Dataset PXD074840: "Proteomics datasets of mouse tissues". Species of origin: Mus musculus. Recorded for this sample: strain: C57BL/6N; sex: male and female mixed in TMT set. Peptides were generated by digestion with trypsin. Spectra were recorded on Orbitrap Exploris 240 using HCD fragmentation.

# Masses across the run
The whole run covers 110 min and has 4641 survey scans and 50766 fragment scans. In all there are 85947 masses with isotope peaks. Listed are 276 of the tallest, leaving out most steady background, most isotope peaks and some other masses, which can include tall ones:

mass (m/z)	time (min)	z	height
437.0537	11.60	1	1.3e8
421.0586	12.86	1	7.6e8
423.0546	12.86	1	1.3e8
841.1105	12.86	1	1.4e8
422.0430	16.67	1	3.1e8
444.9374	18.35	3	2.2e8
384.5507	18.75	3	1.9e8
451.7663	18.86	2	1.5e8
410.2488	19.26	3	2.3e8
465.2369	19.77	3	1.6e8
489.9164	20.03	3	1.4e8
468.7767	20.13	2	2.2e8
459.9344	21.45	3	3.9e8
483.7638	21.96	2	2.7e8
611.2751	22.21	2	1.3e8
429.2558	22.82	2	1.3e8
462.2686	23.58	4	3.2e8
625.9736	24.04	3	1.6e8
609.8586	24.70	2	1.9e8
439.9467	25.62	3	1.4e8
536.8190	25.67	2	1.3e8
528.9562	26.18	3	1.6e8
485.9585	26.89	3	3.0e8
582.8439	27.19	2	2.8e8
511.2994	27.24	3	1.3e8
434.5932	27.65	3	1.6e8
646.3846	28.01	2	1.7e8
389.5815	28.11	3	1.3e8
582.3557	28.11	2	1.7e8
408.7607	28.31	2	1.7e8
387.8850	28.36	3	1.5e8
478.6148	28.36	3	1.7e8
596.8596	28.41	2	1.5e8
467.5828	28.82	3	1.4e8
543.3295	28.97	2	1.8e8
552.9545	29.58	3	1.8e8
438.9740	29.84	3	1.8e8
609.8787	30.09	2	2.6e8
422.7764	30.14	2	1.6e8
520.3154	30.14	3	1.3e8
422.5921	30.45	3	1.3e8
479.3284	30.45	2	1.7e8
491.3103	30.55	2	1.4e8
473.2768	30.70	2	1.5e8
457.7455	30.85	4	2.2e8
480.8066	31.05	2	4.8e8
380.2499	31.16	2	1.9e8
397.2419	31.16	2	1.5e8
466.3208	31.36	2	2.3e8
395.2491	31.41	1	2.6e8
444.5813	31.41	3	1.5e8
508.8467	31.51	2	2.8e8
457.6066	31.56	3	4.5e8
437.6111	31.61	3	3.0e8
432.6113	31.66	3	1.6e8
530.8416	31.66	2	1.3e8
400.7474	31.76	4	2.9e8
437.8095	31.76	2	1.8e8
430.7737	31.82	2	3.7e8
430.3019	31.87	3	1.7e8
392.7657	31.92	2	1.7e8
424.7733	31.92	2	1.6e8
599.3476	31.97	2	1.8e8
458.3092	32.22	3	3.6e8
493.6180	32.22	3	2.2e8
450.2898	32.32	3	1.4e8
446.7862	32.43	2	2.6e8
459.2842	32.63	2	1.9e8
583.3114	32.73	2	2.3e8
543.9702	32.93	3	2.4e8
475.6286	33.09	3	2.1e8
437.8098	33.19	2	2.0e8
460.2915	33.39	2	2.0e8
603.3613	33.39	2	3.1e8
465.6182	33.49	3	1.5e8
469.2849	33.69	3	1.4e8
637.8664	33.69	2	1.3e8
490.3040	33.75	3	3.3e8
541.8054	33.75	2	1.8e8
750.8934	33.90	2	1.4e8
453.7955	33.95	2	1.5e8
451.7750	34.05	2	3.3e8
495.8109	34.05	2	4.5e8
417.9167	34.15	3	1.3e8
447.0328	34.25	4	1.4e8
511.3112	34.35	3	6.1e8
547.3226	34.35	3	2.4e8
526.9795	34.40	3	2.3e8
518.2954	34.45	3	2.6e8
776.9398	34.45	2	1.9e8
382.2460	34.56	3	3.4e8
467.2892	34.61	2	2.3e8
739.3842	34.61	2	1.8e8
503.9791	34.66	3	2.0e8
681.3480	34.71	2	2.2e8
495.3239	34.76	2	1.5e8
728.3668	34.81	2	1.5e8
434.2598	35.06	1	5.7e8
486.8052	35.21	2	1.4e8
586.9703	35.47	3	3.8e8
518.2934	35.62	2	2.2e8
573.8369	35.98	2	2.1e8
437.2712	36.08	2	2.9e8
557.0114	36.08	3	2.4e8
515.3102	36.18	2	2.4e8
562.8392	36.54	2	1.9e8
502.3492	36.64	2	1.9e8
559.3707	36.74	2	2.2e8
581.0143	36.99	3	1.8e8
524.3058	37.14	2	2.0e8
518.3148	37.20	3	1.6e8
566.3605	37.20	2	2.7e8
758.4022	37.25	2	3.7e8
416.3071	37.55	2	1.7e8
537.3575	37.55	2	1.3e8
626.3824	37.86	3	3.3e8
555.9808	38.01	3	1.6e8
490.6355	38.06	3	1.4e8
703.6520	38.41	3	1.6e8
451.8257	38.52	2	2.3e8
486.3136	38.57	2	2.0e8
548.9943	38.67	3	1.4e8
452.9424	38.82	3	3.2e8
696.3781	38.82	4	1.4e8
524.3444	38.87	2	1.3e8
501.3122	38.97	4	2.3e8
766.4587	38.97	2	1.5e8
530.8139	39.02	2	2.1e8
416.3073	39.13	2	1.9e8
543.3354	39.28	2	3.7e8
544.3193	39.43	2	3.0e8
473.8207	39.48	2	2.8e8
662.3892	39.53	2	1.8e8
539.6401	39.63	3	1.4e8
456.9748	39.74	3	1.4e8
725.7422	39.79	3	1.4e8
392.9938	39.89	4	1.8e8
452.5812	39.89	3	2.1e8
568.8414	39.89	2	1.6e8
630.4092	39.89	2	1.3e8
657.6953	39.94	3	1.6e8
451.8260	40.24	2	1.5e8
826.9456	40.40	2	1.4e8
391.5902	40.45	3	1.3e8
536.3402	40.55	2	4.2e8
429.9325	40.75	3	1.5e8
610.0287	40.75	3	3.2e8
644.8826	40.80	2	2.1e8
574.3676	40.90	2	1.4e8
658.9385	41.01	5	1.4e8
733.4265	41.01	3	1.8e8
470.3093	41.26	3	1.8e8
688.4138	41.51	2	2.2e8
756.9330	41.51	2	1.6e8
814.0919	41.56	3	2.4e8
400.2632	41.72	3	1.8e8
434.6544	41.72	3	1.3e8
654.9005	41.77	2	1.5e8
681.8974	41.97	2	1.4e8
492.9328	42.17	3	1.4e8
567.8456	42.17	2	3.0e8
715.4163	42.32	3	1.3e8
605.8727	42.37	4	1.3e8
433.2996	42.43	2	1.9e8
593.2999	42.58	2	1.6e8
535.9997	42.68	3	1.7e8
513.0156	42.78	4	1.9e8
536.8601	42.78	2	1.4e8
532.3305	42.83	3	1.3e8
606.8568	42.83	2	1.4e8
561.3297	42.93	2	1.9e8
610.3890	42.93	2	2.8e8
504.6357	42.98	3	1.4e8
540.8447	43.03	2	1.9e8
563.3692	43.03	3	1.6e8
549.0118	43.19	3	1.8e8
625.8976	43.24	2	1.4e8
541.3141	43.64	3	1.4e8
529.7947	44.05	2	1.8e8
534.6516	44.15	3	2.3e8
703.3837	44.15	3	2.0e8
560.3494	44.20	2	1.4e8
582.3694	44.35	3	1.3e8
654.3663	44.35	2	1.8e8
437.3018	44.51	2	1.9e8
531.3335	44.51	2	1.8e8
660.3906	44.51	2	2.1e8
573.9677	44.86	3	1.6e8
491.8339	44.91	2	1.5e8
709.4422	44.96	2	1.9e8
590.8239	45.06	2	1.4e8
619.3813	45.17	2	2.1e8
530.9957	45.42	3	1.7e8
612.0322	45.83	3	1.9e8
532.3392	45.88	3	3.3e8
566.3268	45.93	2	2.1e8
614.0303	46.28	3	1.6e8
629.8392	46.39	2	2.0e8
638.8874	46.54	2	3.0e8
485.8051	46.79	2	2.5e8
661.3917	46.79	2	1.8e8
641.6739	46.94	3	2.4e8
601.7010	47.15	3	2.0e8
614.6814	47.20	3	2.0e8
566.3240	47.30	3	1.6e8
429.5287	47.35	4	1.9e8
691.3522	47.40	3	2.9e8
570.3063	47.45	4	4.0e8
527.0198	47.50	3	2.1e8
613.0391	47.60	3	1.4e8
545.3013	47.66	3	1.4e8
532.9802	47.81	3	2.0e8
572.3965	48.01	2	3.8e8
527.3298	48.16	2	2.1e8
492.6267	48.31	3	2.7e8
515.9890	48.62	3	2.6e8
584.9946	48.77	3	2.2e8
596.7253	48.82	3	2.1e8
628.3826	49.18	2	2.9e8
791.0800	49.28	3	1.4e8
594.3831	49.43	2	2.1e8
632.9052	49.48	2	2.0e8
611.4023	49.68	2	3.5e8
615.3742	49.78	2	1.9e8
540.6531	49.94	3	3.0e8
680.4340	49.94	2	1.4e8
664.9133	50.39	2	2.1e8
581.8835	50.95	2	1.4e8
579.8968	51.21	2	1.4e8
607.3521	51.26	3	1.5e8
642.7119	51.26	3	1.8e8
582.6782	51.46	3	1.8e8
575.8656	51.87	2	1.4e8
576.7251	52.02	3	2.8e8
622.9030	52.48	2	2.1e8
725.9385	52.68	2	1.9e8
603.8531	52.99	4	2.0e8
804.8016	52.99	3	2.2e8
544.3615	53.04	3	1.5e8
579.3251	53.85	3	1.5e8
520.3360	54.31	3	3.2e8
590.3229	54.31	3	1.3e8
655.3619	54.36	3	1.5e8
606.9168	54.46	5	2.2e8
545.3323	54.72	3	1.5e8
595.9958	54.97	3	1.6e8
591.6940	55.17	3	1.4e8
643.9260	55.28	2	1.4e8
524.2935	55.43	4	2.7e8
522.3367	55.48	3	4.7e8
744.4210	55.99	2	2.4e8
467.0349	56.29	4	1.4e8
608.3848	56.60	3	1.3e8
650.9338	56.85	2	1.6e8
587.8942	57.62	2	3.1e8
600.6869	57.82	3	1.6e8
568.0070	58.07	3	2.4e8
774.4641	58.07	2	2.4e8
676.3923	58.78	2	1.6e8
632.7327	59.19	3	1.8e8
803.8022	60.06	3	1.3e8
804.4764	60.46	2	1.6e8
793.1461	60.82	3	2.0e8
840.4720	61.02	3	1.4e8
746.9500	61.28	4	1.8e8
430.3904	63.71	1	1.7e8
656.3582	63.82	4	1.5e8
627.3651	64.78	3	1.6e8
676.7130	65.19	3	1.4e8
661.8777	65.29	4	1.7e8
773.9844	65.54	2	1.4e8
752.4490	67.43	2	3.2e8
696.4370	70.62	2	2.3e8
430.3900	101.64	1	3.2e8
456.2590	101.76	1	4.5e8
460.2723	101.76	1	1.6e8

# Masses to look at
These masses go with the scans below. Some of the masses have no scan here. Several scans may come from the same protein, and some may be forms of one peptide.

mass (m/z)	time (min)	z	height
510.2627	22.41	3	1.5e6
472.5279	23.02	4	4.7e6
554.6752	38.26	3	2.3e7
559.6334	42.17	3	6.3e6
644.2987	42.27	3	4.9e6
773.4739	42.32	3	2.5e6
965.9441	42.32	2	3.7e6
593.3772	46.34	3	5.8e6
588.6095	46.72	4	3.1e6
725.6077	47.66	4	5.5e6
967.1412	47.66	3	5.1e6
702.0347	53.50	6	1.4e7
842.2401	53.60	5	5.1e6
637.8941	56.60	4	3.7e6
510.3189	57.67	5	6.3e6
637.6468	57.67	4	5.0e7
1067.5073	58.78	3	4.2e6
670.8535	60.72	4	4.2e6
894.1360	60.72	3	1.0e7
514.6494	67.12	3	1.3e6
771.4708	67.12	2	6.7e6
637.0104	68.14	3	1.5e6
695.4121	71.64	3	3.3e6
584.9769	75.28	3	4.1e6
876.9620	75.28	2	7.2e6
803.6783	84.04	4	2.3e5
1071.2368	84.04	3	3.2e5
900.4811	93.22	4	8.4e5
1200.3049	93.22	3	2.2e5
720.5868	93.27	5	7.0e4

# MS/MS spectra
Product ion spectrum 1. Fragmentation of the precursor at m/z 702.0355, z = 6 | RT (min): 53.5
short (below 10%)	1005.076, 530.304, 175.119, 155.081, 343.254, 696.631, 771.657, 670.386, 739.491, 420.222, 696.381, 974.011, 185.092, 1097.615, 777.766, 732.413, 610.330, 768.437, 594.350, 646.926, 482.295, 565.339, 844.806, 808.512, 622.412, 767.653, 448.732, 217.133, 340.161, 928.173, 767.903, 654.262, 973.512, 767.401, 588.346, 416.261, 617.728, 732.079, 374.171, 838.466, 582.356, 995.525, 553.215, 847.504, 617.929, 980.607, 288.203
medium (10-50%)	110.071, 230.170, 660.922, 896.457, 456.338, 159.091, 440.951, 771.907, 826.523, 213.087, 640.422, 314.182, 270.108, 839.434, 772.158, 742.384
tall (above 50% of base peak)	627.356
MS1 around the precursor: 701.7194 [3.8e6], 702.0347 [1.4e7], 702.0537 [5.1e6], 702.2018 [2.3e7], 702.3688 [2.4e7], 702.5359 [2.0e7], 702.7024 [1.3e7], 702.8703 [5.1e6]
Rank 1: [TMT6plex]-ILPSVSHK[TMT6plex]PFESIDQGHVTHNWDEVGPDPNQLR
Conf.: firm
Could also be: nothing close
Peaks accounted for: y1 at 175.119; y2 at 288.203; y3 at 416.261; y4 at 530.304; y5 at 627.356; y5++ at 314.182; y6 at 742.384; y7 at 839.434; y7++ at 420.222; y8 at 896.457; y8++ at 448.732; y9 at 995.525; b1 at 343.254; b2 at 456.338; b4 at 640.422; b5 at 739.491; b6 at 826.523; b7++ at 482.295; b8++ at 660.922; b8+++ at 440.951; b11++ at 847.504; b11+++ at 565.339; b12+++ at 594.350; b14++ at 1005.076; b14+++ at 670.386; b16++ at 1097.615; b16+++ at 732.079; b17+++ at 777.766; b21+++ at 928.173; y5-NH3 at 610.330; b4-H2O at 622.412; b6-H2O at 808.512; int(GP) at 155.081; int(PS) at 185.092; int(PD) at 213.087; int(GPD) at 270.108; int(PNQ) at 340.161; int(PFE) at 374.171; int(HNWD) at 553.215; int(SHK[TMT6plex]) at 582.356; H immonium at 110.071; W immonium at 159.091; tag ion at 230.170; b16+++ M+1 at 732.413

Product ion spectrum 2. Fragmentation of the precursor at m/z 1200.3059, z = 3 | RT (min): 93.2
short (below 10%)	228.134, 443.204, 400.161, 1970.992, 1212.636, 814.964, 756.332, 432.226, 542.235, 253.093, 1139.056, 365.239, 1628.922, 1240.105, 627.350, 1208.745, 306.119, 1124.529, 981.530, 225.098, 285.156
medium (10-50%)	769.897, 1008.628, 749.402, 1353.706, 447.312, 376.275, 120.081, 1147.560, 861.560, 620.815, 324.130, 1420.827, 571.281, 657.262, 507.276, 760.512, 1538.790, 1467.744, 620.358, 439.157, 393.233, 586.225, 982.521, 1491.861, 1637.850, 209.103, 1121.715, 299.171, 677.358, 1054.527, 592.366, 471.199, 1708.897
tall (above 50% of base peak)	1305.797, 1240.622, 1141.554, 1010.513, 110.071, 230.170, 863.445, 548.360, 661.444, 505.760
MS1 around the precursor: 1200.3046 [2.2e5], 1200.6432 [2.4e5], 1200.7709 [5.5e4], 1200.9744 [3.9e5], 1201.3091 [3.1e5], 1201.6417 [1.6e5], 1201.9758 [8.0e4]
Rank 1: [TMT6plex]-YNLENFMVINAVAFDHADPSIFTVLTAK[TMT6plex]
Conf.: firm
Could also be: nothing close
Peaks accounted for: y1 at 376.275; y2 at 447.312; y3 at 548.360; y4 at 661.444; y5 at 760.512; y6 at 861.560; y7 at 1008.628; y8 at 1121.715; y9 at 1208.745; y10 at 1305.797; y11 at 1420.827; y12 at 1491.861; y13 at 1628.922; y13++ at 814.964; y16++ at 981.530; b1 at 393.233; b2 at 507.276; b3 at 620.358; b4 at 749.402; b5 at 863.445; b6 at 1010.513; b7 at 1141.554; b8 at 1240.622; b9 at 1353.706; b10 at 1467.744; b11 at 1538.790; b12 at 1637.850; b13 at 1708.897; b15 at 1970.992; b16++ at 1054.527; b18++ at 1147.560; b7-NH3 at 1124.529; b18-NH3++ at 1139.056; a1 at 365.239; a3 at 592.366; a6 at 982.521; a8 at 1212.636; int(HA) at 209.103; int(DH-CO) at 225.098; int(NL) at 228.134; int(DH) at 253.093; int(NAV) at 285.156; int(INA) at 299.171; int(DHA) at 324.130; int(FDH) at 400.161; int(DHAD) at 439.157; int(AFDH) at 471.199; H immonium at 110.071; F immonium at 120.081; tag ion at 230.170

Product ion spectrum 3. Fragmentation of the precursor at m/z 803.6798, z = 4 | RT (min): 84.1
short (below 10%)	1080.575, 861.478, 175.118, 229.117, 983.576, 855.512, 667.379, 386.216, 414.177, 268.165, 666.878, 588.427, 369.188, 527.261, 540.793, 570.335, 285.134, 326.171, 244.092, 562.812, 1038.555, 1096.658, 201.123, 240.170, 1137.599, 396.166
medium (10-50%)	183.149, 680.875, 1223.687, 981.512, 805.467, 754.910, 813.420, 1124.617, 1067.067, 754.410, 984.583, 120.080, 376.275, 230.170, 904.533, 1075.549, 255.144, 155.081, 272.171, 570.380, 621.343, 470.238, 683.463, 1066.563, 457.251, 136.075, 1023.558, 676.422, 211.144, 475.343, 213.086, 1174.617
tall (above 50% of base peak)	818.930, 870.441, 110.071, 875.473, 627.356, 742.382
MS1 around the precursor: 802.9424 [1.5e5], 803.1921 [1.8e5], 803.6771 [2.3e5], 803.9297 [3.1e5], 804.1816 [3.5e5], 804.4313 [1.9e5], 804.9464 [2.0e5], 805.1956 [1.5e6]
Rank 1: [TMT6plex]-GYILEVYGVHFELPDLGPIGAN[Deamidated]GLANPR
Conf.: firm
Could also be: nothing close
Peaks accounted for: y1 at 175.118; y2 at 272.171; y3 at 386.216; y4 at 457.251; y5 at 570.335; y6 at 627.356; y7 at 742.382; y8 at 813.420; y9 at 870.441; y11 at 1080.575; y11++ at 540.793; y12 at 1137.599; b4 at 676.422; b5 at 805.467; b6 at 904.533; b8 at 1124.617; b9 at 1223.687; b10++ at 680.875; b11++ at 754.410; b12++ at 818.930; b13++ at 875.473; b15++ at 981.512; b17++ at 1066.563; y2-NH3 at 255.144; y3-NH3 at 369.188; int(GP) at 155.081; int(LP-CO) at 183.149; int(EV-CO) at 201.123; int(LP) at 211.144; int(PD) at 213.086; int(EV) at 229.117; int(GAN[Deamidated]) at 244.092; int(LGP) at 268.165; int(HF) at 285.134; int(LPD) at 326.171; int(HFE-H2O) at 396.166; int(HFE) at 414.177; int(HFEL) at 527.261; H immonium at 110.071; F immonium at 120.080; Y immonium at 136.075; tag ion at 230.170; b11++ M+1 at 754.910; b17++ M+1 at 1067.067

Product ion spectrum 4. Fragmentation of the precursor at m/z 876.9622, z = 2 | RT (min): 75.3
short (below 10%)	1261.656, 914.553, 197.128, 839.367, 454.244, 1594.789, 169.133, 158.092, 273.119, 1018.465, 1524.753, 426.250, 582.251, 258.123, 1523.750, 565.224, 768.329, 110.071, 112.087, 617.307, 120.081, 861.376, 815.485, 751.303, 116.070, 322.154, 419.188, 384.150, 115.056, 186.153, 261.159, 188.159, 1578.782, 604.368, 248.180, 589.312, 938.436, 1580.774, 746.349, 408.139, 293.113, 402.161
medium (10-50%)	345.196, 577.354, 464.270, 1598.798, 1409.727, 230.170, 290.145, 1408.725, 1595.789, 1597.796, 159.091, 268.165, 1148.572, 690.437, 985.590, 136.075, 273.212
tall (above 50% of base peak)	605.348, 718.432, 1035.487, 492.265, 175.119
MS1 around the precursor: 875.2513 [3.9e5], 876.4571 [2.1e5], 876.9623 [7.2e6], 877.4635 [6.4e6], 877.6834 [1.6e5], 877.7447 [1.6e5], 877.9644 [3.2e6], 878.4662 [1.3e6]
Rank 1: [TMT6plex]-DFLIPVAWYEDR
Conf.: firm
Could also be: nothing close
Peaks accounted for: y1 at 175.119; y2 at 290.145; y3 at 419.188; y4 at 582.251; y5 at 768.329; y6 at 839.367; y7 at 938.436; y8 at 1035.487; y9 at 1148.572; y10 at 1261.656; y11 at 1408.725; b1 at 345.196; b2 at 492.265; b3 at 605.348; b4 at 718.432; b5 at 815.485; b6 at 914.553; b7 at 985.590; y1-NH3 at 158.092; y2-NH3 at 273.119; y3-NH3 at 402.161; y4-NH3 at 565.224; y5-NH3 at 751.303; y8-NH3 at 1018.465; a2 at 464.270; a3 at 577.354; a4 at 690.437; int(PV-CO) at 169.133; int(PV) at 197.128; int(AW) at 258.123; int(FL) at 261.159; int(PVA) at 268.165; int(YE) at 293.113; int(YED) at 408.139; int(PVAW) at 454.244; int(PVAWY) at 617.307; int(PVAWYE) at 746.349; R-NH3 immonium at 112.087; F immonium at 120.081; Y immonium at 136.075; W immonium at 159.091; tag ion at 230.170; y11 M+1 at 1409.727

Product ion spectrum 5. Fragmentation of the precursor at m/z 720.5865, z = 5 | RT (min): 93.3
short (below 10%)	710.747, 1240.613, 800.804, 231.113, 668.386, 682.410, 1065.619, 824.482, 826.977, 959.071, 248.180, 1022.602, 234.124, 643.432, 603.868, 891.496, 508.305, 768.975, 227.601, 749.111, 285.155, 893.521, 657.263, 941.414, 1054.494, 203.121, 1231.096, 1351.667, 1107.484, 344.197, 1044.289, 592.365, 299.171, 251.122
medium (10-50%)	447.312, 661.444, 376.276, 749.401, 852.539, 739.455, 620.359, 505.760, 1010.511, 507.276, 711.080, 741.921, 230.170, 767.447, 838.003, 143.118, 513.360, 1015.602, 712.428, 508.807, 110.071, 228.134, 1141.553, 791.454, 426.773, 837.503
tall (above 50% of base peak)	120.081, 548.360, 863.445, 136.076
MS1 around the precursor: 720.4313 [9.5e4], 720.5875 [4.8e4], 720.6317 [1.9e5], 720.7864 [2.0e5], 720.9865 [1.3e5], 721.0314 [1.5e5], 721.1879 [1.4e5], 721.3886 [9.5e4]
Same neutral mass as scan 2, at another charge and at about the same time. The peaks in common include that scan's b5, b6, b7, b8, y1, y2, y3 and y4.
Rank 1: [TMT6plex]-YNLENFMVINAVAFDHADPSIFTVLTAK[TMT6plex]
Conf.: good
Could also be: nothing close
Peaks accounted for: y1 at 376.276; y2 at 447.312; y3 at 548.360; y4 at 661.444; b2 at 507.276; b3 at 620.359; b4 at 749.401; b5 at 863.445; b6 at 1010.511; b7 at 1141.553; b8 at 1240.613; y4-H2O at 643.432; b20-NH3++ at 1231.096; a3 at 592.365; int(NL) at 228.134; int(NAV) at 285.155; int(INA) at 299.171; int(MVI) at 344.197; H immonium at 110.071; F immonium at 120.081; Y immonium at 136.076; tag ion at 230.170

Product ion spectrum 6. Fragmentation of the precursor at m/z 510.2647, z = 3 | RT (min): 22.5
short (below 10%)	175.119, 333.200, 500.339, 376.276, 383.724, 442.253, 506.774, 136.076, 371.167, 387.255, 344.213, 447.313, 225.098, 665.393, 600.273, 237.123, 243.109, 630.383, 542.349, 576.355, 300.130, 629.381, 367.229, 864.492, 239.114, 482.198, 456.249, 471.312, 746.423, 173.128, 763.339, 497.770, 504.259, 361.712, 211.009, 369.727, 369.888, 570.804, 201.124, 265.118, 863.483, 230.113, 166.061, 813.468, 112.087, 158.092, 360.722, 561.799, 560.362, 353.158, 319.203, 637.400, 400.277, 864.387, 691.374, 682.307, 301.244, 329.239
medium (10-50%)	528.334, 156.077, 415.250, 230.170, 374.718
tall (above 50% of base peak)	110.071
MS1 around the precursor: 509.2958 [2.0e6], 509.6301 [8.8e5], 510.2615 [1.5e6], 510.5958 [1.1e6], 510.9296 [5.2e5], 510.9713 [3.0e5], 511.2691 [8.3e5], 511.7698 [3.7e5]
Rank 1: [TMT6plex]-NAIHTYTQAGSH
Conf.: good
Could also be: nothing close
Peaks accounted for: y1 at 156.077; y2 at 243.109; y3 at 300.130; y4 at 371.167; y6 at 600.273; y7 at 763.339; y8 at 864.387; b1 at 344.213; b2 at 415.250; b3 at 528.334; b4 at 665.393; b4++ at 333.200; b5++ at 383.724; y2-H2O at 225.098; y4-H2O at 353.158; y5-NH3 at 482.198; b5-H2O++ at 374.718; b6-H2O++ at 456.249; b7-H2O++ at 506.774; b8-H2O++ at 570.804; a2 at 387.255; a3 at 500.339; a4 at 637.400; parent-H2O+++ at 504.259; int(TQ) at 230.113; int(TY-CO) at 237.123; int(HT) at 239.114; int(TY) at 265.118; H immonium at 110.071; Y immonium at 136.076; tag ion at 230.170

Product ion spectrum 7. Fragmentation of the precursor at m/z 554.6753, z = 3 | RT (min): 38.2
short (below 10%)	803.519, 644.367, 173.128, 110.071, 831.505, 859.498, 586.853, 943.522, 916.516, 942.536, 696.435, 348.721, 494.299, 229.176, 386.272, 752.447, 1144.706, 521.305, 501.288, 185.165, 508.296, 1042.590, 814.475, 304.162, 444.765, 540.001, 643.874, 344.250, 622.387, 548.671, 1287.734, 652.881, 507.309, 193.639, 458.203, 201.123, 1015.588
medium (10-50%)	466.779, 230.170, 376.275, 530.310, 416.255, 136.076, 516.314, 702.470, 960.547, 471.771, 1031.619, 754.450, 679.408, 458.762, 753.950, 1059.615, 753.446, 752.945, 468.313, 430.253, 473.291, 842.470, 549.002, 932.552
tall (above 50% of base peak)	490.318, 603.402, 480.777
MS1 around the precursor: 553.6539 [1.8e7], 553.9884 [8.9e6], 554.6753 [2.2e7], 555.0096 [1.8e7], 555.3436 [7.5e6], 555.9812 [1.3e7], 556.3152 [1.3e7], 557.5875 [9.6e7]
Rank 1: [TMT6plex]-RVPGGYTVINK[TMT6plex]
Conf.: firm
Could also be: nothing close
Peaks accounted for: y1 at 376.275; y2 at 490.318; y3 at 603.402; y4 at 702.470; y5 at 803.519; b1 at 386.272; b1++ at 193.639; b5 at 696.435; b5++ at 348.721; b6 at 859.498; b6++ at 430.253; b7 at 960.547; b7++ at 480.777; b8 at 1059.615; b8++ at 530.310; b9++ at 586.853; b10++ at 643.874; y2-NH3 at 473.291; b2-NH3 at 468.313; b4-NH3 at 622.387; b5-NH3 at 679.408; b6-NH3 at 842.470; b7-H2O at 942.536; b7-NH3 at 943.522; b7-H2O++ at 471.771; b8-NH3 at 1042.590; b8-H2O++ at 521.305; a7 at 932.552; a8 at 1031.619; parent-H2O+++ at 548.671; parent-NH3+++ at 549.002; parent++ at 831.505; int(TV-CO) at 173.128; int(TV) at 201.123; Y immonium at 136.076; tag ion at 230.170

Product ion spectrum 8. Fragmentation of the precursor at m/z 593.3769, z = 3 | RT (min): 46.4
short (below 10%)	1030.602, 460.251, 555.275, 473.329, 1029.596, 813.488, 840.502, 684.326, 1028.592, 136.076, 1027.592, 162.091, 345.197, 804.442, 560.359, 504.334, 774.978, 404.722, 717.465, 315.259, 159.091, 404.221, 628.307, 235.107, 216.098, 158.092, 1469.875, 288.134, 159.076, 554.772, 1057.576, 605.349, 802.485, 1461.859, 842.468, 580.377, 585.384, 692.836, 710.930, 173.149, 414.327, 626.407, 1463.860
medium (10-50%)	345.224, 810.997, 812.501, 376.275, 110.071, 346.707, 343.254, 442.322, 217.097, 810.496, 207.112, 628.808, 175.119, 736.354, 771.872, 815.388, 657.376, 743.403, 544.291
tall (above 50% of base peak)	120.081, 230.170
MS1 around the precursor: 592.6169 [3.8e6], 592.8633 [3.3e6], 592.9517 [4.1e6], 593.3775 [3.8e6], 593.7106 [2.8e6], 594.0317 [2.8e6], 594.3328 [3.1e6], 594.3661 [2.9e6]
Rank 1: [TMT6plex]-DAQLFIQK[TMT6plex]K[TMT6plex]
Conf.: firm
Could also be: nothing close
Peaks accounted for: y1 at 376.275; y8++ at 717.465; b1 at 345.197; b3 at 544.291; b4 at 657.376; b5 at 804.442; int(AQLF) at 460.251; F immonium at 120.081; tag ion at 230.170

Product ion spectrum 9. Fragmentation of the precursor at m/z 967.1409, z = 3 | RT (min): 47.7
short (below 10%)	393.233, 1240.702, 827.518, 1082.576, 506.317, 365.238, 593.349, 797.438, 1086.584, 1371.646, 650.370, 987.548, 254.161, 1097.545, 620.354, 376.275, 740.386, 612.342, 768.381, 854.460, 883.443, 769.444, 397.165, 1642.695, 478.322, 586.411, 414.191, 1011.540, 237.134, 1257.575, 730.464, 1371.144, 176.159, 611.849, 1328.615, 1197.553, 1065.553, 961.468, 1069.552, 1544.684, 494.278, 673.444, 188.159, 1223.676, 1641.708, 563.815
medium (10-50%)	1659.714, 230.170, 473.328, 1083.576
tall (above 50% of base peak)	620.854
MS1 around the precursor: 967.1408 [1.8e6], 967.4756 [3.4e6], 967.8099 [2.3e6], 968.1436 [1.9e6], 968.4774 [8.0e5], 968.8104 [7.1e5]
Rank 1: [TMT6plex]-YISGFGNEC[Carbamidomethyl]ASEDPRC[Carbamidomethyl]PGSLPK[TMT6plex]
Conf.: firm
Could also be: nothing close
Peaks accounted for: y1 at 376.275; y2 at 473.328; y3 at 586.411; y4 at 673.444; y5 at 730.464; y6 at 827.518; y7 at 987.548; y7++ at 494.278; y9 at 1240.702; y9++ at 620.854; y20++ at 1197.553; b1 at 393.233; b2 at 506.317; b3 at 593.349; b4 at 650.370; b5 at 797.438; b6 at 854.460; b8 at 1097.545; b9 at 1257.575; b10 at 1328.615; b12 at 1544.684; b13 at 1659.714; y8-NH3++ at 563.815; y9-NH3 at 1223.676; y9-H2O++ at 611.849; y9-NH3++ at 612.342; b13-H2O at 1641.708; b13-NH3 at 1642.695; a1 at 365.238; a2 at 478.322; a5 at 769.444; a8 at 1069.552; parent-NH3+++ at 961.468; int(PR) at 254.161; int(PRC[Carbamidomethyl]) at 414.191; tag ion at 230.170

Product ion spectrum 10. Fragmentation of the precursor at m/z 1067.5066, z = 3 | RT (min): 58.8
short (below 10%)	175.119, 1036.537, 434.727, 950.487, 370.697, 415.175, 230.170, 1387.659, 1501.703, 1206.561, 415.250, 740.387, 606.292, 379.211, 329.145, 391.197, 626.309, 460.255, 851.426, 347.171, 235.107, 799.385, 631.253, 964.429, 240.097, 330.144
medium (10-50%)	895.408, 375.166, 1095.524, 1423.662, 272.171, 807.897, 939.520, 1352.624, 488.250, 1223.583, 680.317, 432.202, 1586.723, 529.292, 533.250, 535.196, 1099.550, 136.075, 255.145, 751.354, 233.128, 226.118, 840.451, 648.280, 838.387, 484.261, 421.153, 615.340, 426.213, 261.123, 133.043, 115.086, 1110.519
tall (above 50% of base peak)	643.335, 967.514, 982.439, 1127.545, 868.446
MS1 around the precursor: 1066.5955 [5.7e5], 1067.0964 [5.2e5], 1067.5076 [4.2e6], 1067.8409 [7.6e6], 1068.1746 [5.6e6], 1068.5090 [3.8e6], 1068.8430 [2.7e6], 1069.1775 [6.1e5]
Rank 1: [TMT6plex]-GQNNPQVC[Carbamidomethyl]PYNLYAEQLSGSAFTC[Carbamidomethyl]PR
Conf.: firm
Could also be: nothing close
Peaks accounted for: y1 at 175.119; y2 at 272.171; y3 at 432.202; y4 at 533.250; y5 at 680.317; y6 at 751.354; y7 at 838.387; y8 at 895.408; y9 at 982.439; y10 at 1095.524; y11 at 1223.583; y12 at 1352.624; y13 at 1423.662; y14 at 1586.723; b2 at 415.250; b3 at 529.292; b4 at 643.335; b5 at 740.387; b6 at 868.446; b7 at 967.514; b8 at 1127.545; b10 at 1387.659; b11 at 1501.703; y2-NH3 at 255.145; y3-NH3 at 415.175; y9-H2O at 964.429; y11-NH3 at 1206.561; b4-NH3 at 626.309; b6-NH3 at 851.426; b7-NH3 at 950.487; b8-NH3 at 1110.519; a4 at 615.340; a6 at 840.451; a7 at 939.520; a8 at 1099.550; int(PQ) at 226.118; int(PY-CO) at 233.128; int(YA) at 235.107; int(PY) at 261.123; int(AEQ) at 329.145; int(PYN) at 375.166; int(YNL) at 391.197; int(C[Carbamidomethyl]PY) at 421.153; int(PYNL) at 488.250; int(C[Carbamidomethyl]PYN) at 535.196; C(cam) immonium at 133.043; Y immonium at 136.075; tag ion at 230.170

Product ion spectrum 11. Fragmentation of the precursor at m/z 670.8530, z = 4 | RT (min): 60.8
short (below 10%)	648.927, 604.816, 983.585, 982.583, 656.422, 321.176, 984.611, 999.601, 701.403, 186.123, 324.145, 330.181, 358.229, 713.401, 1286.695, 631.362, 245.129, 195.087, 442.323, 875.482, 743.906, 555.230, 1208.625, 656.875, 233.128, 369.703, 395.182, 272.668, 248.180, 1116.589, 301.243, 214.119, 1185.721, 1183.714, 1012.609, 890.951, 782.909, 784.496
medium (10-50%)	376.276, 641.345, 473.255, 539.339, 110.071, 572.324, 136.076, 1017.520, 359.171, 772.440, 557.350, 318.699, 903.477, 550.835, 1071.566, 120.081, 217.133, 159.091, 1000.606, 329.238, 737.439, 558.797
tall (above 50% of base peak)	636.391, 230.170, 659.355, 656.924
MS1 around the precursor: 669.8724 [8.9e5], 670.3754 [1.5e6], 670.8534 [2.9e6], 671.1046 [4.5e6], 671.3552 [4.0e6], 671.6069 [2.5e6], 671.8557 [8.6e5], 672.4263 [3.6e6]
Rank 1: [TMT6plex]-QDVSPFNVVAWHGNYTPYK[TMT6plex]
Conf.: firm
Could also be: nothing close
Peaks accounted for: y1 at 376.276; y2 at 539.339; y3 at 636.391; y3++ at 318.699; y4 at 737.439; y7 at 1071.566; y8 at 1208.625; y8++ at 604.816; y11++ at 782.909; b1 at 358.229; b2 at 473.255; b3 at 572.324; b4 at 659.355; b6 at 903.477; b7 at 1017.520; b8 at 1116.589; b10 at 1286.695; b14++ at 890.951; b4-H2O at 641.345; a4 at 631.362; a6 at 875.482; int(NV-CO) at 186.123; int(HG) at 195.087; int(NV) at 214.119; int(PF-CO) at 217.133; int(PF) at 245.129; int(WH) at 324.145; int(PFN) at 359.171; int(AWH) at 395.182; H immonium at 110.071; F immonium at 120.081; Y immonium at 136.076; W immonium at 159.091; tag ion at 230.170

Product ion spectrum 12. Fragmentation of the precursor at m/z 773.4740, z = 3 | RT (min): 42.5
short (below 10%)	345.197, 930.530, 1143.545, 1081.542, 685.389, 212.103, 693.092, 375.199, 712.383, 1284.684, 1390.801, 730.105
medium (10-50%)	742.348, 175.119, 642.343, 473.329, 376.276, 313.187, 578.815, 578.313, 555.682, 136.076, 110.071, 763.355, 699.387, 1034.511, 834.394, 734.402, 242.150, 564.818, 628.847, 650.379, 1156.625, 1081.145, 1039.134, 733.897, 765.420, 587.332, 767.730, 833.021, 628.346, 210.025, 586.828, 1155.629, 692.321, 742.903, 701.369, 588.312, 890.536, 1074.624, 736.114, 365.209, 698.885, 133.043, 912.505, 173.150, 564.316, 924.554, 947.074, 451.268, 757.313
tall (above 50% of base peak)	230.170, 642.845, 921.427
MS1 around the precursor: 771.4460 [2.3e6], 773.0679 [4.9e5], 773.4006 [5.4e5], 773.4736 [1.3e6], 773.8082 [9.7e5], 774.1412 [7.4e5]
Rank 1: IQALLDK[TMT6plex]YNAEK[TMT6plex]PK[TMT6plex]
Conf.: firm
Could also be: nothing close
Peaks accounted for: y1 at 376.276; y2 at 473.329; y8++ at 833.021; y9++ at 890.536; y10++ at 947.074; y12++ at 1039.134; y12+++ at 693.092; b2 at 242.150; b3 at 313.187; Y immonium at 136.076; tag ion at 230.170

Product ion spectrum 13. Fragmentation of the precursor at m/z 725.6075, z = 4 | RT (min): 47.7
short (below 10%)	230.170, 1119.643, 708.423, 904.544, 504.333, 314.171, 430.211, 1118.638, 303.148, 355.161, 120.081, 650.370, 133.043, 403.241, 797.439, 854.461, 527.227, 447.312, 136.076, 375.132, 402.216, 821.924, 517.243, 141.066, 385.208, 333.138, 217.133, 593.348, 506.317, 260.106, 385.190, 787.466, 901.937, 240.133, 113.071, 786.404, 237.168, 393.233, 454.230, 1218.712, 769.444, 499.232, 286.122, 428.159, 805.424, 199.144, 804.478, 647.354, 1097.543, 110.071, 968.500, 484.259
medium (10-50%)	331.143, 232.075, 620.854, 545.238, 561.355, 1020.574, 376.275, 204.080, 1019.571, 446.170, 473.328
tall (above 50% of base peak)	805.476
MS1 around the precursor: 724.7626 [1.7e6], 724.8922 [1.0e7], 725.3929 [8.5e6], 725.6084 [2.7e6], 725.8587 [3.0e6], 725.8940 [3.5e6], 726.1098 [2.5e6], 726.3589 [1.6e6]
Same neutral mass as scan 9, in a different charge state and at about the same time. Recurring here: scan 9's b3, b4, b5, b6, b8, y1, y2 and y9++.
Rank 1: [TMT6plex]-YISGFGNEC[Carbamidomethyl]ASEDPRC[Carbamidomethyl]PGSLPK[TMT6plex]
Conf.: firm
Could also be: nothing close
Peaks accounted for: y1 at 376.275; y2 at 473.328; y2++ at 237.168; y9++ at 620.854; y12++ at 786.404; y13++ at 821.924; y14++ at 901.937; b1 at 393.233; b2 at 506.317; b3 at 593.348; b4 at 650.370; b5 at 797.439; b6 at 854.461; b7 at 968.500; b8 at 1097.543; a5 at 769.444; F immonium at 120.081; C(cam) immonium at 133.043; Y immonium at 136.076; tag ion at 230.170

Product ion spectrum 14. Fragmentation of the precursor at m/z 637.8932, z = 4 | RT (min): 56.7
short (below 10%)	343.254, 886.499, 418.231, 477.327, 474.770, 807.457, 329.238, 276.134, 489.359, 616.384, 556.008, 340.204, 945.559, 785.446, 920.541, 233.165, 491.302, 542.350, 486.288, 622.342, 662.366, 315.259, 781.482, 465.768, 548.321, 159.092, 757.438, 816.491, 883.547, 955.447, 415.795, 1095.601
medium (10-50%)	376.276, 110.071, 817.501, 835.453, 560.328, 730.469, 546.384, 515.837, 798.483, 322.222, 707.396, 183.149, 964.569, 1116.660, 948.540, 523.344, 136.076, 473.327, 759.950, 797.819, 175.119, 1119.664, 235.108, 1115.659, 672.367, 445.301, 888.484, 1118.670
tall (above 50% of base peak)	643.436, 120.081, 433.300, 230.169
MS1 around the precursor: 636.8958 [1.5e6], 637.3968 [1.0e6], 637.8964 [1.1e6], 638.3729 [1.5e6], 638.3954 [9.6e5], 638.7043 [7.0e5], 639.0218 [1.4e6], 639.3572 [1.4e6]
Rank 1: [TMT6plex]-IQALLDK[TMT6plex]YN[Deamidated]AEK[TMT6plex]PK[TMT6plex]
Conf.: fair
Could also be: nothing close
Peaks accounted for: y1 at 376.276; y2 at 473.327; y3++ at 415.795; y5++ at 515.837; y8+++ at 556.008; b1 at 343.254; b3 at 542.350; b6 at 883.547; b9++ at 759.950; a1 at 315.259; Y immonium at 136.076; tag ion at 230.169

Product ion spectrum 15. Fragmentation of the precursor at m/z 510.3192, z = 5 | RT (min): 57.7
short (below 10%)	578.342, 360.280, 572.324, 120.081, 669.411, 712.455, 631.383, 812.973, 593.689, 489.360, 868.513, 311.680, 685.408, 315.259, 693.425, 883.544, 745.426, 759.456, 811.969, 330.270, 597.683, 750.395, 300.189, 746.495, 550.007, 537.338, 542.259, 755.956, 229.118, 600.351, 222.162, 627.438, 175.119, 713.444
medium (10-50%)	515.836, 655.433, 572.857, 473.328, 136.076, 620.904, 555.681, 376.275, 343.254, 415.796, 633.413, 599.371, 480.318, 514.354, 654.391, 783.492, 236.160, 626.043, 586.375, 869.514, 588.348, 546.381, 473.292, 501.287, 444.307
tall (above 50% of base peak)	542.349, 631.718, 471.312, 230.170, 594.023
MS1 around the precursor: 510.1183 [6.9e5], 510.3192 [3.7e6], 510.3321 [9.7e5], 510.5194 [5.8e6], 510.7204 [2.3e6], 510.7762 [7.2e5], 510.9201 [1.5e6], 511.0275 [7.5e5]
Against scan 12, this peptide measures about 229.16 Da heavier. The peaks in common include that scan's y1 and y2. Shifted by that mass: that scan's b2 to 471.312, b3 to 542.349.
Rank 1: [TMT6plex]-IQALLDK[TMT6plex]YNAEK[TMT6plex]PK[TMT6plex]
Conf.: firm
Could also be: nothing close
Peaks accounted for: y1 at 376.275; y2 at 473.328; y3++ at 415.796; y4++ at 480.318; y5++ at 515.836; y6++ at 572.857; y7++ at 654.391; y8+++ at 555.681; y9+++ at 594.023; y10+++ at 631.718; y11+++ at 669.411; b1 at 343.254; b2 at 471.312; b3 at 542.349; b4 at 655.433; b6 at 883.544; b7++ at 620.904; b9++ at 759.456; b8-H2O++ at 693.425; a1 at 315.259; a3 at 514.354; a4 at 627.438; int(LD) at 229.118; int(DK[TMT6plex]) at 473.292; int(LDK[TMT6plex]) at 586.375; int(DK[TMT6plex]YN) at 750.395; Y immonium at 136.076; tag ion at 230.170

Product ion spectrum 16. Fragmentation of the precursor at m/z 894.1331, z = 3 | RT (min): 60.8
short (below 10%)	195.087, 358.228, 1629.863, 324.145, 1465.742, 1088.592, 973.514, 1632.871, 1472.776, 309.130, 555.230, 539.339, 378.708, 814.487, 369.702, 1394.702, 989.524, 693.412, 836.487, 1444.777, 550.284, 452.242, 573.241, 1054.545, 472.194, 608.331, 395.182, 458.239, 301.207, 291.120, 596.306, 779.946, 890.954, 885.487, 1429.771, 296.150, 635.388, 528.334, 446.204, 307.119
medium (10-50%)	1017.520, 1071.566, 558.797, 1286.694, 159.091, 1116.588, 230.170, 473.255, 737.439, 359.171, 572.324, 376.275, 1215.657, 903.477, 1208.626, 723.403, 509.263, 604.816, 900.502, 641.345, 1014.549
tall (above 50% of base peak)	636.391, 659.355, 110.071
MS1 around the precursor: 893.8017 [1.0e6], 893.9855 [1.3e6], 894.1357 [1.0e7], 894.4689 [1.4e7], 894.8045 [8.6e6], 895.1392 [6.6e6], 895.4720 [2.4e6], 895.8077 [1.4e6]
Same neutral mass as scan 11, in a different charge state and at about the same time. The peaks in common include scan 11's b14++, y1, y2, y3, y4, y7, y8 and y8++.
Rank 1: [TMT6plex]-QDVSPFNVVAWHGNYTPYK[TMT6plex]
Conf.: firm
Could also be: nothing close
Peaks accounted for: y1 at 376.275; y2 at 539.339; y3 at 636.391; y4 at 737.439; y5 at 900.502; y6 at 1014.549; y7 at 1071.566; y8 at 1208.626; y8++ at 604.816; y9 at 1394.702; y10 at 1465.742; b1 at 358.228; b2 at 473.255; b3 at 572.324; b4 at 659.355; b6 at 903.477; b7 at 1017.520; b8 at 1116.588; b9 at 1215.657; b10 at 1286.694; b11 at 1472.776; b14++ at 890.954; y7-NH3 at 1054.545; y8-NH3++ at 596.306; b4-H2O at 641.345; a7 at 989.524; a8 at 1088.592; a11 at 1444.777; int(HG) at 195.087; int(WH-CO) at 296.150; int(HGN) at 309.130; int(WH) at 324.145; int(PFN) at 359.171; int(AWH) at 395.182; int(SPFN) at 446.204; int(PFNV) at 458.239; int(HGNY) at 472.194; H immonium at 110.071; W immonium at 159.091; tag ion at 230.170

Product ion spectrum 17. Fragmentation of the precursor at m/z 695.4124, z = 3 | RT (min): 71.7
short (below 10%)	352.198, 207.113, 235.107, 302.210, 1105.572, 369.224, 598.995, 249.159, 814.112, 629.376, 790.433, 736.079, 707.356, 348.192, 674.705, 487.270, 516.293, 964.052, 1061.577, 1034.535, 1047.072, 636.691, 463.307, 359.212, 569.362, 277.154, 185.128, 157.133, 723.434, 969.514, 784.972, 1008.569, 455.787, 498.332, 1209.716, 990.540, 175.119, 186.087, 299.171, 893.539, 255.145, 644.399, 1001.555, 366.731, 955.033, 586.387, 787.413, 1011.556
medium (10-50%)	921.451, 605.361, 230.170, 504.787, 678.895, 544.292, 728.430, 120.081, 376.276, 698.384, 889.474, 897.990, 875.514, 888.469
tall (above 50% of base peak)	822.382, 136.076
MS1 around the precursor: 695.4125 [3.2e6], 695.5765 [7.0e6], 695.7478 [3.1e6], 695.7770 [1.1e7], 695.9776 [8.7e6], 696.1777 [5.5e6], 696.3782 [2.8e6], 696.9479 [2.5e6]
Rank 1: [TMT6plex]-SLRPGVAIADFVIFPPR
Conf.: firm
Could also be: nothing close
Peaks accounted for: y1 at 175.119; y3 at 369.224; y4 at 516.293; y5 at 629.376; y7 at 875.514; y8 at 990.540; y9 at 1061.577; b3 at 586.387; b7++ at 455.787; b10 at 1209.716; b10++ at 605.361; b11++ at 678.895; b12++ at 728.430; b13++ at 784.972; y2-NH3 at 255.145; y3-NH3 at 352.198; b3-NH3 at 569.362; b5-NH3 at 723.434; b7-NH3 at 893.539; F immonium at 120.081; tag ion at 230.170
Looks chimeric with: [TMT6plex]-EQGYDVIAYLANIGQK[TMT6plex]EDFEEARK[TMT6plex] (5+), giving y1 at 376.276; b2 at 487.270; b3 at 544.292; b4 at 707.356; b5 at 822.382; b6 at 921.451; y6 at 1008.569; b7 at 1034.535; b8 at 1105.572

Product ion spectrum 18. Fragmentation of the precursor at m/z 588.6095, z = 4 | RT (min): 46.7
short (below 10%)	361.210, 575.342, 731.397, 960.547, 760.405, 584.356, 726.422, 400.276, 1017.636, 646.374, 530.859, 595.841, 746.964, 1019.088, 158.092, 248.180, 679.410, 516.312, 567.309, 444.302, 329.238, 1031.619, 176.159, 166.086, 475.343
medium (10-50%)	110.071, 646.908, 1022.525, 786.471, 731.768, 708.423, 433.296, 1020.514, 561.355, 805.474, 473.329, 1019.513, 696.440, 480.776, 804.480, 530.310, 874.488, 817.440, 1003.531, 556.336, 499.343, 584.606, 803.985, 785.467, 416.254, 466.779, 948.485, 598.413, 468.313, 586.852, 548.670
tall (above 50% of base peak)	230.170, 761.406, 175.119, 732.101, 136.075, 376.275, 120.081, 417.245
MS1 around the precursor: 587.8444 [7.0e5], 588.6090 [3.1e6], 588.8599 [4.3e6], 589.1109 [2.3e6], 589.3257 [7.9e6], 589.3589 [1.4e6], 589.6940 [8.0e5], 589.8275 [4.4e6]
Compared with scan 7, the neutral mass is about 689.40 Da heavier. Shared peaks include that scan's b5, b7, b7++, b8++, b9++ and y1.
Rank 1: [TMT6plex]-RVPGGYTVINK[TMT6plex]FQGK[TMT6plex]
Conf.: firm
Could also be: nothing close
Peaks accounted for: y1 at 376.275; y2 at 433.296; y3 at 561.355; y4 at 708.423; y7++ at 646.908; y9++ at 746.964; b5 at 696.440; b7 at 960.547; b7++ at 480.776; b8++ at 530.310; b9++ at 586.852; b11+++ at 548.670; b2-NH3 at 468.313; b5-NH3 at 679.410; parent-NH3++++ at 584.356; F immonium at 120.081; Y immonium at 136.075; tag ion at 230.170; parent-NH3++++ M+1 at 584.606

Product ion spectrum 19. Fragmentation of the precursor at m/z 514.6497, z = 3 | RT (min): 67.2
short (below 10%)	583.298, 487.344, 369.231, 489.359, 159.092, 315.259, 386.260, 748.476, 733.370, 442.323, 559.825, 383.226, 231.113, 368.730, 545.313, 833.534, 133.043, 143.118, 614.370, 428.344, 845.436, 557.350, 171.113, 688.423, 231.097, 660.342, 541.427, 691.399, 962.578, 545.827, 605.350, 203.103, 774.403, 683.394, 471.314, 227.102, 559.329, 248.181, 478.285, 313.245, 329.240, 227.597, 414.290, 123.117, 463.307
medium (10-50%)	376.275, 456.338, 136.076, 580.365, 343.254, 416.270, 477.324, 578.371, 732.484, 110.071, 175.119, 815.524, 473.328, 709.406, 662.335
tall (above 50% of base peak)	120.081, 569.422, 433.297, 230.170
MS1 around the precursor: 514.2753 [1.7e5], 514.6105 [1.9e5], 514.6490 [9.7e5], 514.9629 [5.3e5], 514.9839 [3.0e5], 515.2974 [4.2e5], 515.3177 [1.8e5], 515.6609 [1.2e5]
Rank 1: [TMT6plex]-LLIYTEFGK[TMT6plex]
Conf.: firm
Could also be: nothing close
Peaks accounted for: y1 at 376.275; y2 at 433.297; y3 at 580.365; y4 at 709.406; b1 at 343.254; b2 at 456.338; b3 at 569.422; b4 at 732.484; b5 at 833.534; b6 at 962.578; y2-NH3 at 416.270; y4-H2O at 691.399; b5-H2O at 815.524; a1 at 315.259; a2 at 428.344; a3 at 541.427; int(TE-CO) at 203.103; int(TE) at 231.097; F immonium at 120.081; Y immonium at 136.076; tag ion at 230.170

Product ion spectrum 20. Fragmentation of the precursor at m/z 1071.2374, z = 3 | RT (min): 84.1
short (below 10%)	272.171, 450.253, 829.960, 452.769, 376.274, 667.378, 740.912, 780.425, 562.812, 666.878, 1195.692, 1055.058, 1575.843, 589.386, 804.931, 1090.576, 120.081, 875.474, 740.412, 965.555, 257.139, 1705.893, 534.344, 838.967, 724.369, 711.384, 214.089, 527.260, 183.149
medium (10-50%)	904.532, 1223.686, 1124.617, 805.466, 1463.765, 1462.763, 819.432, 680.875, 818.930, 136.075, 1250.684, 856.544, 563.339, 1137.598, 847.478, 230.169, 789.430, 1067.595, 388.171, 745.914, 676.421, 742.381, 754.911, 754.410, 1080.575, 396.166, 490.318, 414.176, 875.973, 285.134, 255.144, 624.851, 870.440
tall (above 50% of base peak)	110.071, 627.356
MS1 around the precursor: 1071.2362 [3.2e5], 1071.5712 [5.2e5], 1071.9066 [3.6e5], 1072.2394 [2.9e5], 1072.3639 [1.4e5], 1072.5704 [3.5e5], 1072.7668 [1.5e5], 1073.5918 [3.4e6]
Same neutral mass as scan 3, in a different charge state and at about the same time. The peaks in common include that scan's b12++, b13++, y2, y6, y7, y9, y11 and y12.
Rank 1: [TMT6plex]-GYILEVYGVHFELPDLGPIGAN[Deamidated]GLANPR
Conf.: firm
Could also be: nothing close
Peaks accounted for: y2 at 272.171; y6 at 627.356; y7 at 742.381; y9 at 870.440; y11 at 1080.575; y12 at 1137.598; y13 at 1250.684; y15 at 1462.763; y16 at 1575.843; b2 at 450.253; b3 at 563.339; b4 at 676.421; b5 at 805.466; b6 at 904.532; b7 at 1067.595; b8 at 1124.617; b9 at 1223.686; b10++ at 680.875; b11++ at 754.410; b12++ at 818.930; b13++ at 875.474; y2-NH3 at 255.144; a9 at 1195.692; int(HF-CO) at 257.139; int(HF) at 285.134; int(HFE-H2O) at 396.166; int(HFE) at 414.176; int(HFEL) at 527.260; H immonium at 110.071; F immonium at 120.081; Y immonium at 136.075; tag ion at 230.169; b11++ M+1 at 754.911; b12++ M+1 at 819.432; b13++ M+1 at 875.973; y15 M+1 at 1463.765

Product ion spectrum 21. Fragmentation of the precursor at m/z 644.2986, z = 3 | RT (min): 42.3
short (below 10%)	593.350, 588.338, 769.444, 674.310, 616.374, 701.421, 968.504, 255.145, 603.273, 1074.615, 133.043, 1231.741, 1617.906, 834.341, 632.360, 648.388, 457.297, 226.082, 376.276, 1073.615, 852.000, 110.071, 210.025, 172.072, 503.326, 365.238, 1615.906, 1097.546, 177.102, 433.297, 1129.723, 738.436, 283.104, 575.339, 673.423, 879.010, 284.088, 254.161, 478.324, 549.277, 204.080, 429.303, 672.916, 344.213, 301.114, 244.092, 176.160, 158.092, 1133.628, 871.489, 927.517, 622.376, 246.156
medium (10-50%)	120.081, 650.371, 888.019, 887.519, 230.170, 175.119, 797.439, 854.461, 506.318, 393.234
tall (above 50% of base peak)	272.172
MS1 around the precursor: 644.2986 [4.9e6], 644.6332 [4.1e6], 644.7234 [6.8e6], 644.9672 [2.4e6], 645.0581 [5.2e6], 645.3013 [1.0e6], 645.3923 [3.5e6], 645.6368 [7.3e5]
Relative to scan 9, this peptide measures about 968.53 Da lighter. Recurring here: scan 9's b1, b2, b3, b4, b5, b6 and b8. Moved by the same mass: that scan's y9 to 272.172 (y2 here).
Rank 1: [TMT6plex]-YISGFGNEC[Carbamidomethyl]ASEDPR
Conf.: firm
Could also be: nothing close
Peaks accounted for: y1 at 175.119; y2 at 272.172; y5 at 603.273; y6 at 674.310; y7 at 834.341; b1 at 393.234; b2 at 506.318; b3 at 593.350; b4 at 650.371; b5 at 797.439; b6 at 854.461; b7 at 968.504; b8 at 1097.546; y1-NH3 at 158.092; y2-H2O at 254.161; y2-NH3 at 255.145; b3-H2O at 575.339; b4-H2O at 632.360; a1 at 365.238; a2 at 478.324; a4 at 622.376; a5 at 769.444; int(GN) at 172.072; int(NE-H2O) at 226.082; int(NE) at 244.092; int(GNE-H2O) at 283.104; int(GNE) at 301.114; F immonium at 120.081; C(cam) immonium at 133.043; tag ion at 230.170
Looks chimeric with: [TMT6plex]-GGIMLPEK[TMT6plex]SQGK[TMT6plex] (3+), giving b2 at 344.213; y1 at 376.276; y2 at 433.297; b3 at 457.297; b4 at 588.338; y4 at 648.388; b5 at 701.421; b7 at 927.517; y7 at 1231.741

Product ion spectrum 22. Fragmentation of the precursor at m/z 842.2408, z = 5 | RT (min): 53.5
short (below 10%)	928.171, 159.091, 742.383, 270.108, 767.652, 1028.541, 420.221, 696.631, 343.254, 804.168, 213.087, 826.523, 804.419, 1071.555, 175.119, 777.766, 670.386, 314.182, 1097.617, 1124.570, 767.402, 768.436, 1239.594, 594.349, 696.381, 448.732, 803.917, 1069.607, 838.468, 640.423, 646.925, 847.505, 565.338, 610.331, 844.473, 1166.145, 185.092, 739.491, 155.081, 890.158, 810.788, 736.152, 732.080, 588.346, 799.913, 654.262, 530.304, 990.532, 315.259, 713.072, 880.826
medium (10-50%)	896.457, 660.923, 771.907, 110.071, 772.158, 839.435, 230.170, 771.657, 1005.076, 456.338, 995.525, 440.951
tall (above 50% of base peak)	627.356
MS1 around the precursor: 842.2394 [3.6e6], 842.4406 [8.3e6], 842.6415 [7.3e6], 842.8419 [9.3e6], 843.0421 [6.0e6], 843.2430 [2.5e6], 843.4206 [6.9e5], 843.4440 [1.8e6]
The same neutral mass as scan 1, in a different charge state and at about the same time. Shared peaks include scan 1's y5, y5++, y6, y7, y7++, y8, y8++ and y9.
Rank 1: [TMT6plex]-ILPSVSHK[TMT6plex]PFESIDQGHVTHNWDEVGPDPNQLR
Conf.: firm
Could also be: nothing close
Peaks accounted for: y1 at 175.119; y4 at 530.304; y5 at 627.356; y5++ at 314.182; y6 at 742.383; y7 at 839.435; y7++ at 420.221; y8 at 896.457; y8++ at 448.732; y9 at 995.525; y10 at 1124.570; y11 at 1239.594; b1 at 343.254; b2 at 456.338; b4 at 640.423; b5 at 739.491; b6 at 826.523; b8++ at 660.923; b8+++ at 440.951; b11++ at 847.505; b11+++ at 565.338; b12+++ at 594.349; b14++ at 1005.076; b14+++ at 670.386; b15+++ at 713.072; b16++ at 1097.617; b16+++ at 732.080; b17++ at 1166.145; b17+++ at 777.766; b18+++ at 810.788; b19+++ at 844.473; b20+++ at 890.158; b21+++ at 928.171; b23+++ at 1028.541; b24+++ at 1071.555; y5-NH3 at 610.331; a1 at 315.259; int(GP) at 155.081; int(PS) at 185.092; int(PD) at 213.087; int(GPD) at 270.108; H immonium at 110.071; W immonium at 159.091; tag ion at 230.170

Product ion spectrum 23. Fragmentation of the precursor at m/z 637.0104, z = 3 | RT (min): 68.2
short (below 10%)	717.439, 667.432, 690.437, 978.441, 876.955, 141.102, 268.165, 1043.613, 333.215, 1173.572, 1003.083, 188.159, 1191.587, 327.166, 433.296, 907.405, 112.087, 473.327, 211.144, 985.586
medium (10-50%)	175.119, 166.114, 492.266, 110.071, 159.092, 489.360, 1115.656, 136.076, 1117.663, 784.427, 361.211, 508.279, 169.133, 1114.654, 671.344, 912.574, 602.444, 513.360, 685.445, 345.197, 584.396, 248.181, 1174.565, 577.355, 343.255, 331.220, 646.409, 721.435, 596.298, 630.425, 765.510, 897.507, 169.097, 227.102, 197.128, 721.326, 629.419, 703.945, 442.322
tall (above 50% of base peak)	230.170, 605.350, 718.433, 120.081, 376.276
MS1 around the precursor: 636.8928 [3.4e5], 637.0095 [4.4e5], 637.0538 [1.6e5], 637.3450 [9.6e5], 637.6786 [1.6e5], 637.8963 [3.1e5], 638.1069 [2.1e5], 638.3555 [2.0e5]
Compared with scan 4, the neutral mass is about 156.10 Da heavier. Shared peaks include scan 4's b1, b2, b3, b4, b7 and y1. Shifted by that mass: scan 4's y8 to 1191.587 (y9 here).
Rank 1: [TMT6plex]-DFLIPVAWYEDRR
Conf.: firm
Could also be: nothing close
Peaks accounted for: y1 at 175.119; y2 at 331.220; y2++ at 166.114; y9 at 1191.587; y9++ at 596.298; b1 at 345.197; b2 at 492.266; b3 at 605.350; b4 at 718.433; b7 at 985.586; y5-NH3 at 721.326; y6-NH3 at 907.405; y7-NH3 at 978.441; y9-H2O at 1173.572; y9-NH3 at 1174.565; a3 at 577.355; a4 at 690.437; int(PV-CO) at 169.133; int(PV) at 197.128; int(IP) at 211.144; int(PVA) at 268.165; R-NH3 immonium at 112.087; F immonium at 120.081; Y immonium at 136.076; W immonium at 159.092; tag ion at 230.170

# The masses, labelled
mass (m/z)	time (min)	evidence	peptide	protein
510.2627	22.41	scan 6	[TMT6plex]-NAIHTYTQAGSH	Cat
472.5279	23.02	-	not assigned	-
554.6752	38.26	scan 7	[TMT6plex]-RVPGGYTVINK[TMT6plex]	Hgd
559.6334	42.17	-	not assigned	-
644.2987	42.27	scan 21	[TMT6plex]-YISGFGNEC[Carbamidomethyl]ASEDPR	Hgd
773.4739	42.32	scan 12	IQALLDK[TMT6plex]YNAEK[TMT6plex]PK[TMT6plex]	Cat
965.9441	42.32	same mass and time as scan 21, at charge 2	[TMT6plex]-YISGFGNEC[Carbamidomethyl]ASEDPR	Hgd
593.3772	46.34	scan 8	[TMT6plex]-DAQLFIQK[TMT6plex]K[TMT6plex]	Cat
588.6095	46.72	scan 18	[TMT6plex]-RVPGGYTVINK[TMT6plex]FQGK[TMT6plex]	Hgd
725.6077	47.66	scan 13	[TMT6plex]-YISGFGNEC[Carbamidomethyl]ASEDPRC[Carbamidomethyl]PGSLPK[TMT6plex]	Hgd
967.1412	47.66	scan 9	[TMT6plex]-YISGFGNEC[Carbamidomethyl]ASEDPRC[Carbamidomethyl]PGSLPK[TMT6plex]	Hgd
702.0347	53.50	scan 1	[TMT6plex]-ILPSVSHK[TMT6plex]PFESIDQGHVTHNWDEVGPDPNQLR	Hgd
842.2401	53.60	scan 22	[TMT6plex]-ILPSVSHK[TMT6plex]PFESIDQGHVTHNWDEVGPDPNQLR	Hgd
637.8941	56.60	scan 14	[TMT6plex]-IQALLDK[TMT6plex]YN[Deamidated]AEK[TMT6plex]PK[TMT6plex] (uncertain)	Cat, if the peptide is right
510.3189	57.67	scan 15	[TMT6plex]-IQALLDK[TMT6plex]YNAEK[TMT6plex]PK[TMT6plex]	Cat
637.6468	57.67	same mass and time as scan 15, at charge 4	[TMT6plex]-IQALLDK[TMT6plex]YNAEK[TMT6plex]PK[TMT6plex]	Cat
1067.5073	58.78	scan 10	[TMT6plex]-GQNNPQVC[Carbamidomethyl]PYNLYAEQLSGSAFTC[Carbamidomethyl]PR	Hgd
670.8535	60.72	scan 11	[TMT6plex]-QDVSPFNVVAWHGNYTPYK[TMT6plex]	Hgd
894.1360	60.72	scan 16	[TMT6plex]-QDVSPFNVVAWHGNYTPYK[TMT6plex]	Hgd
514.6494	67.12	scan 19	[TMT6plex]-LLIYTEFGK[TMT6plex]	Hgd
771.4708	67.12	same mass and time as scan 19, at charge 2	[TMT6plex]-LLIYTEFGK[TMT6plex]	Hgd
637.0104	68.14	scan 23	[TMT6plex]-DFLIPVAWYEDRR	Hgd
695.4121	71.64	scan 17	[TMT6plex]-SLRPGVAIADFVIFPPR	Hgd
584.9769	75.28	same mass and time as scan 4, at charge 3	[TMT6plex]-DFLIPVAWYEDR	Hgd
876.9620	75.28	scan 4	[TMT6plex]-DFLIPVAWYEDR	Hgd
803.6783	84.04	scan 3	[TMT6plex]-GYILEVYGVHFELPDLGPIGAN[Deamidated]GLANPR	Hgd
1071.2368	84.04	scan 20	[TMT6plex]-GYILEVYGVHFELPDLGPIGAN[Deamidated]GLANPR	Hgd
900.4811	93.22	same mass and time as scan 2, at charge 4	[TMT6plex]-YNLENFMVINAVAFDHADPSIFTVLTAK[TMT6plex]	Hgd
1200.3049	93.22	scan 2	[TMT6plex]-YNLENFMVINAVAFDHADPSIFTVLTAK[TMT6plex]	Hgd
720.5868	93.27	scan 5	[TMT6plex]-YNLENFMVINAVAFDHADPSIFTVLTAK[TMT6plex]	Hgd

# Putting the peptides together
- Scans 1, 2, 3, 4, 5, 7, 9, 10, 11, 13, 16, 17, 18, 19, 20, 21, 22 and 23: 13 peptides of Homogentisate 1,2-dioxygenase (Hgd, O09173). These scans cover residues 6-53, 64-96, 163-171, 198-252 and 258-321 of its 445 residues.
- Scans 6, 8, 12 and 15: 3 peptides of Catalase (Cat, P24270). These scans cover residues 469-477 and 493-518 of its 527 residues. Scan 14 may belong here too.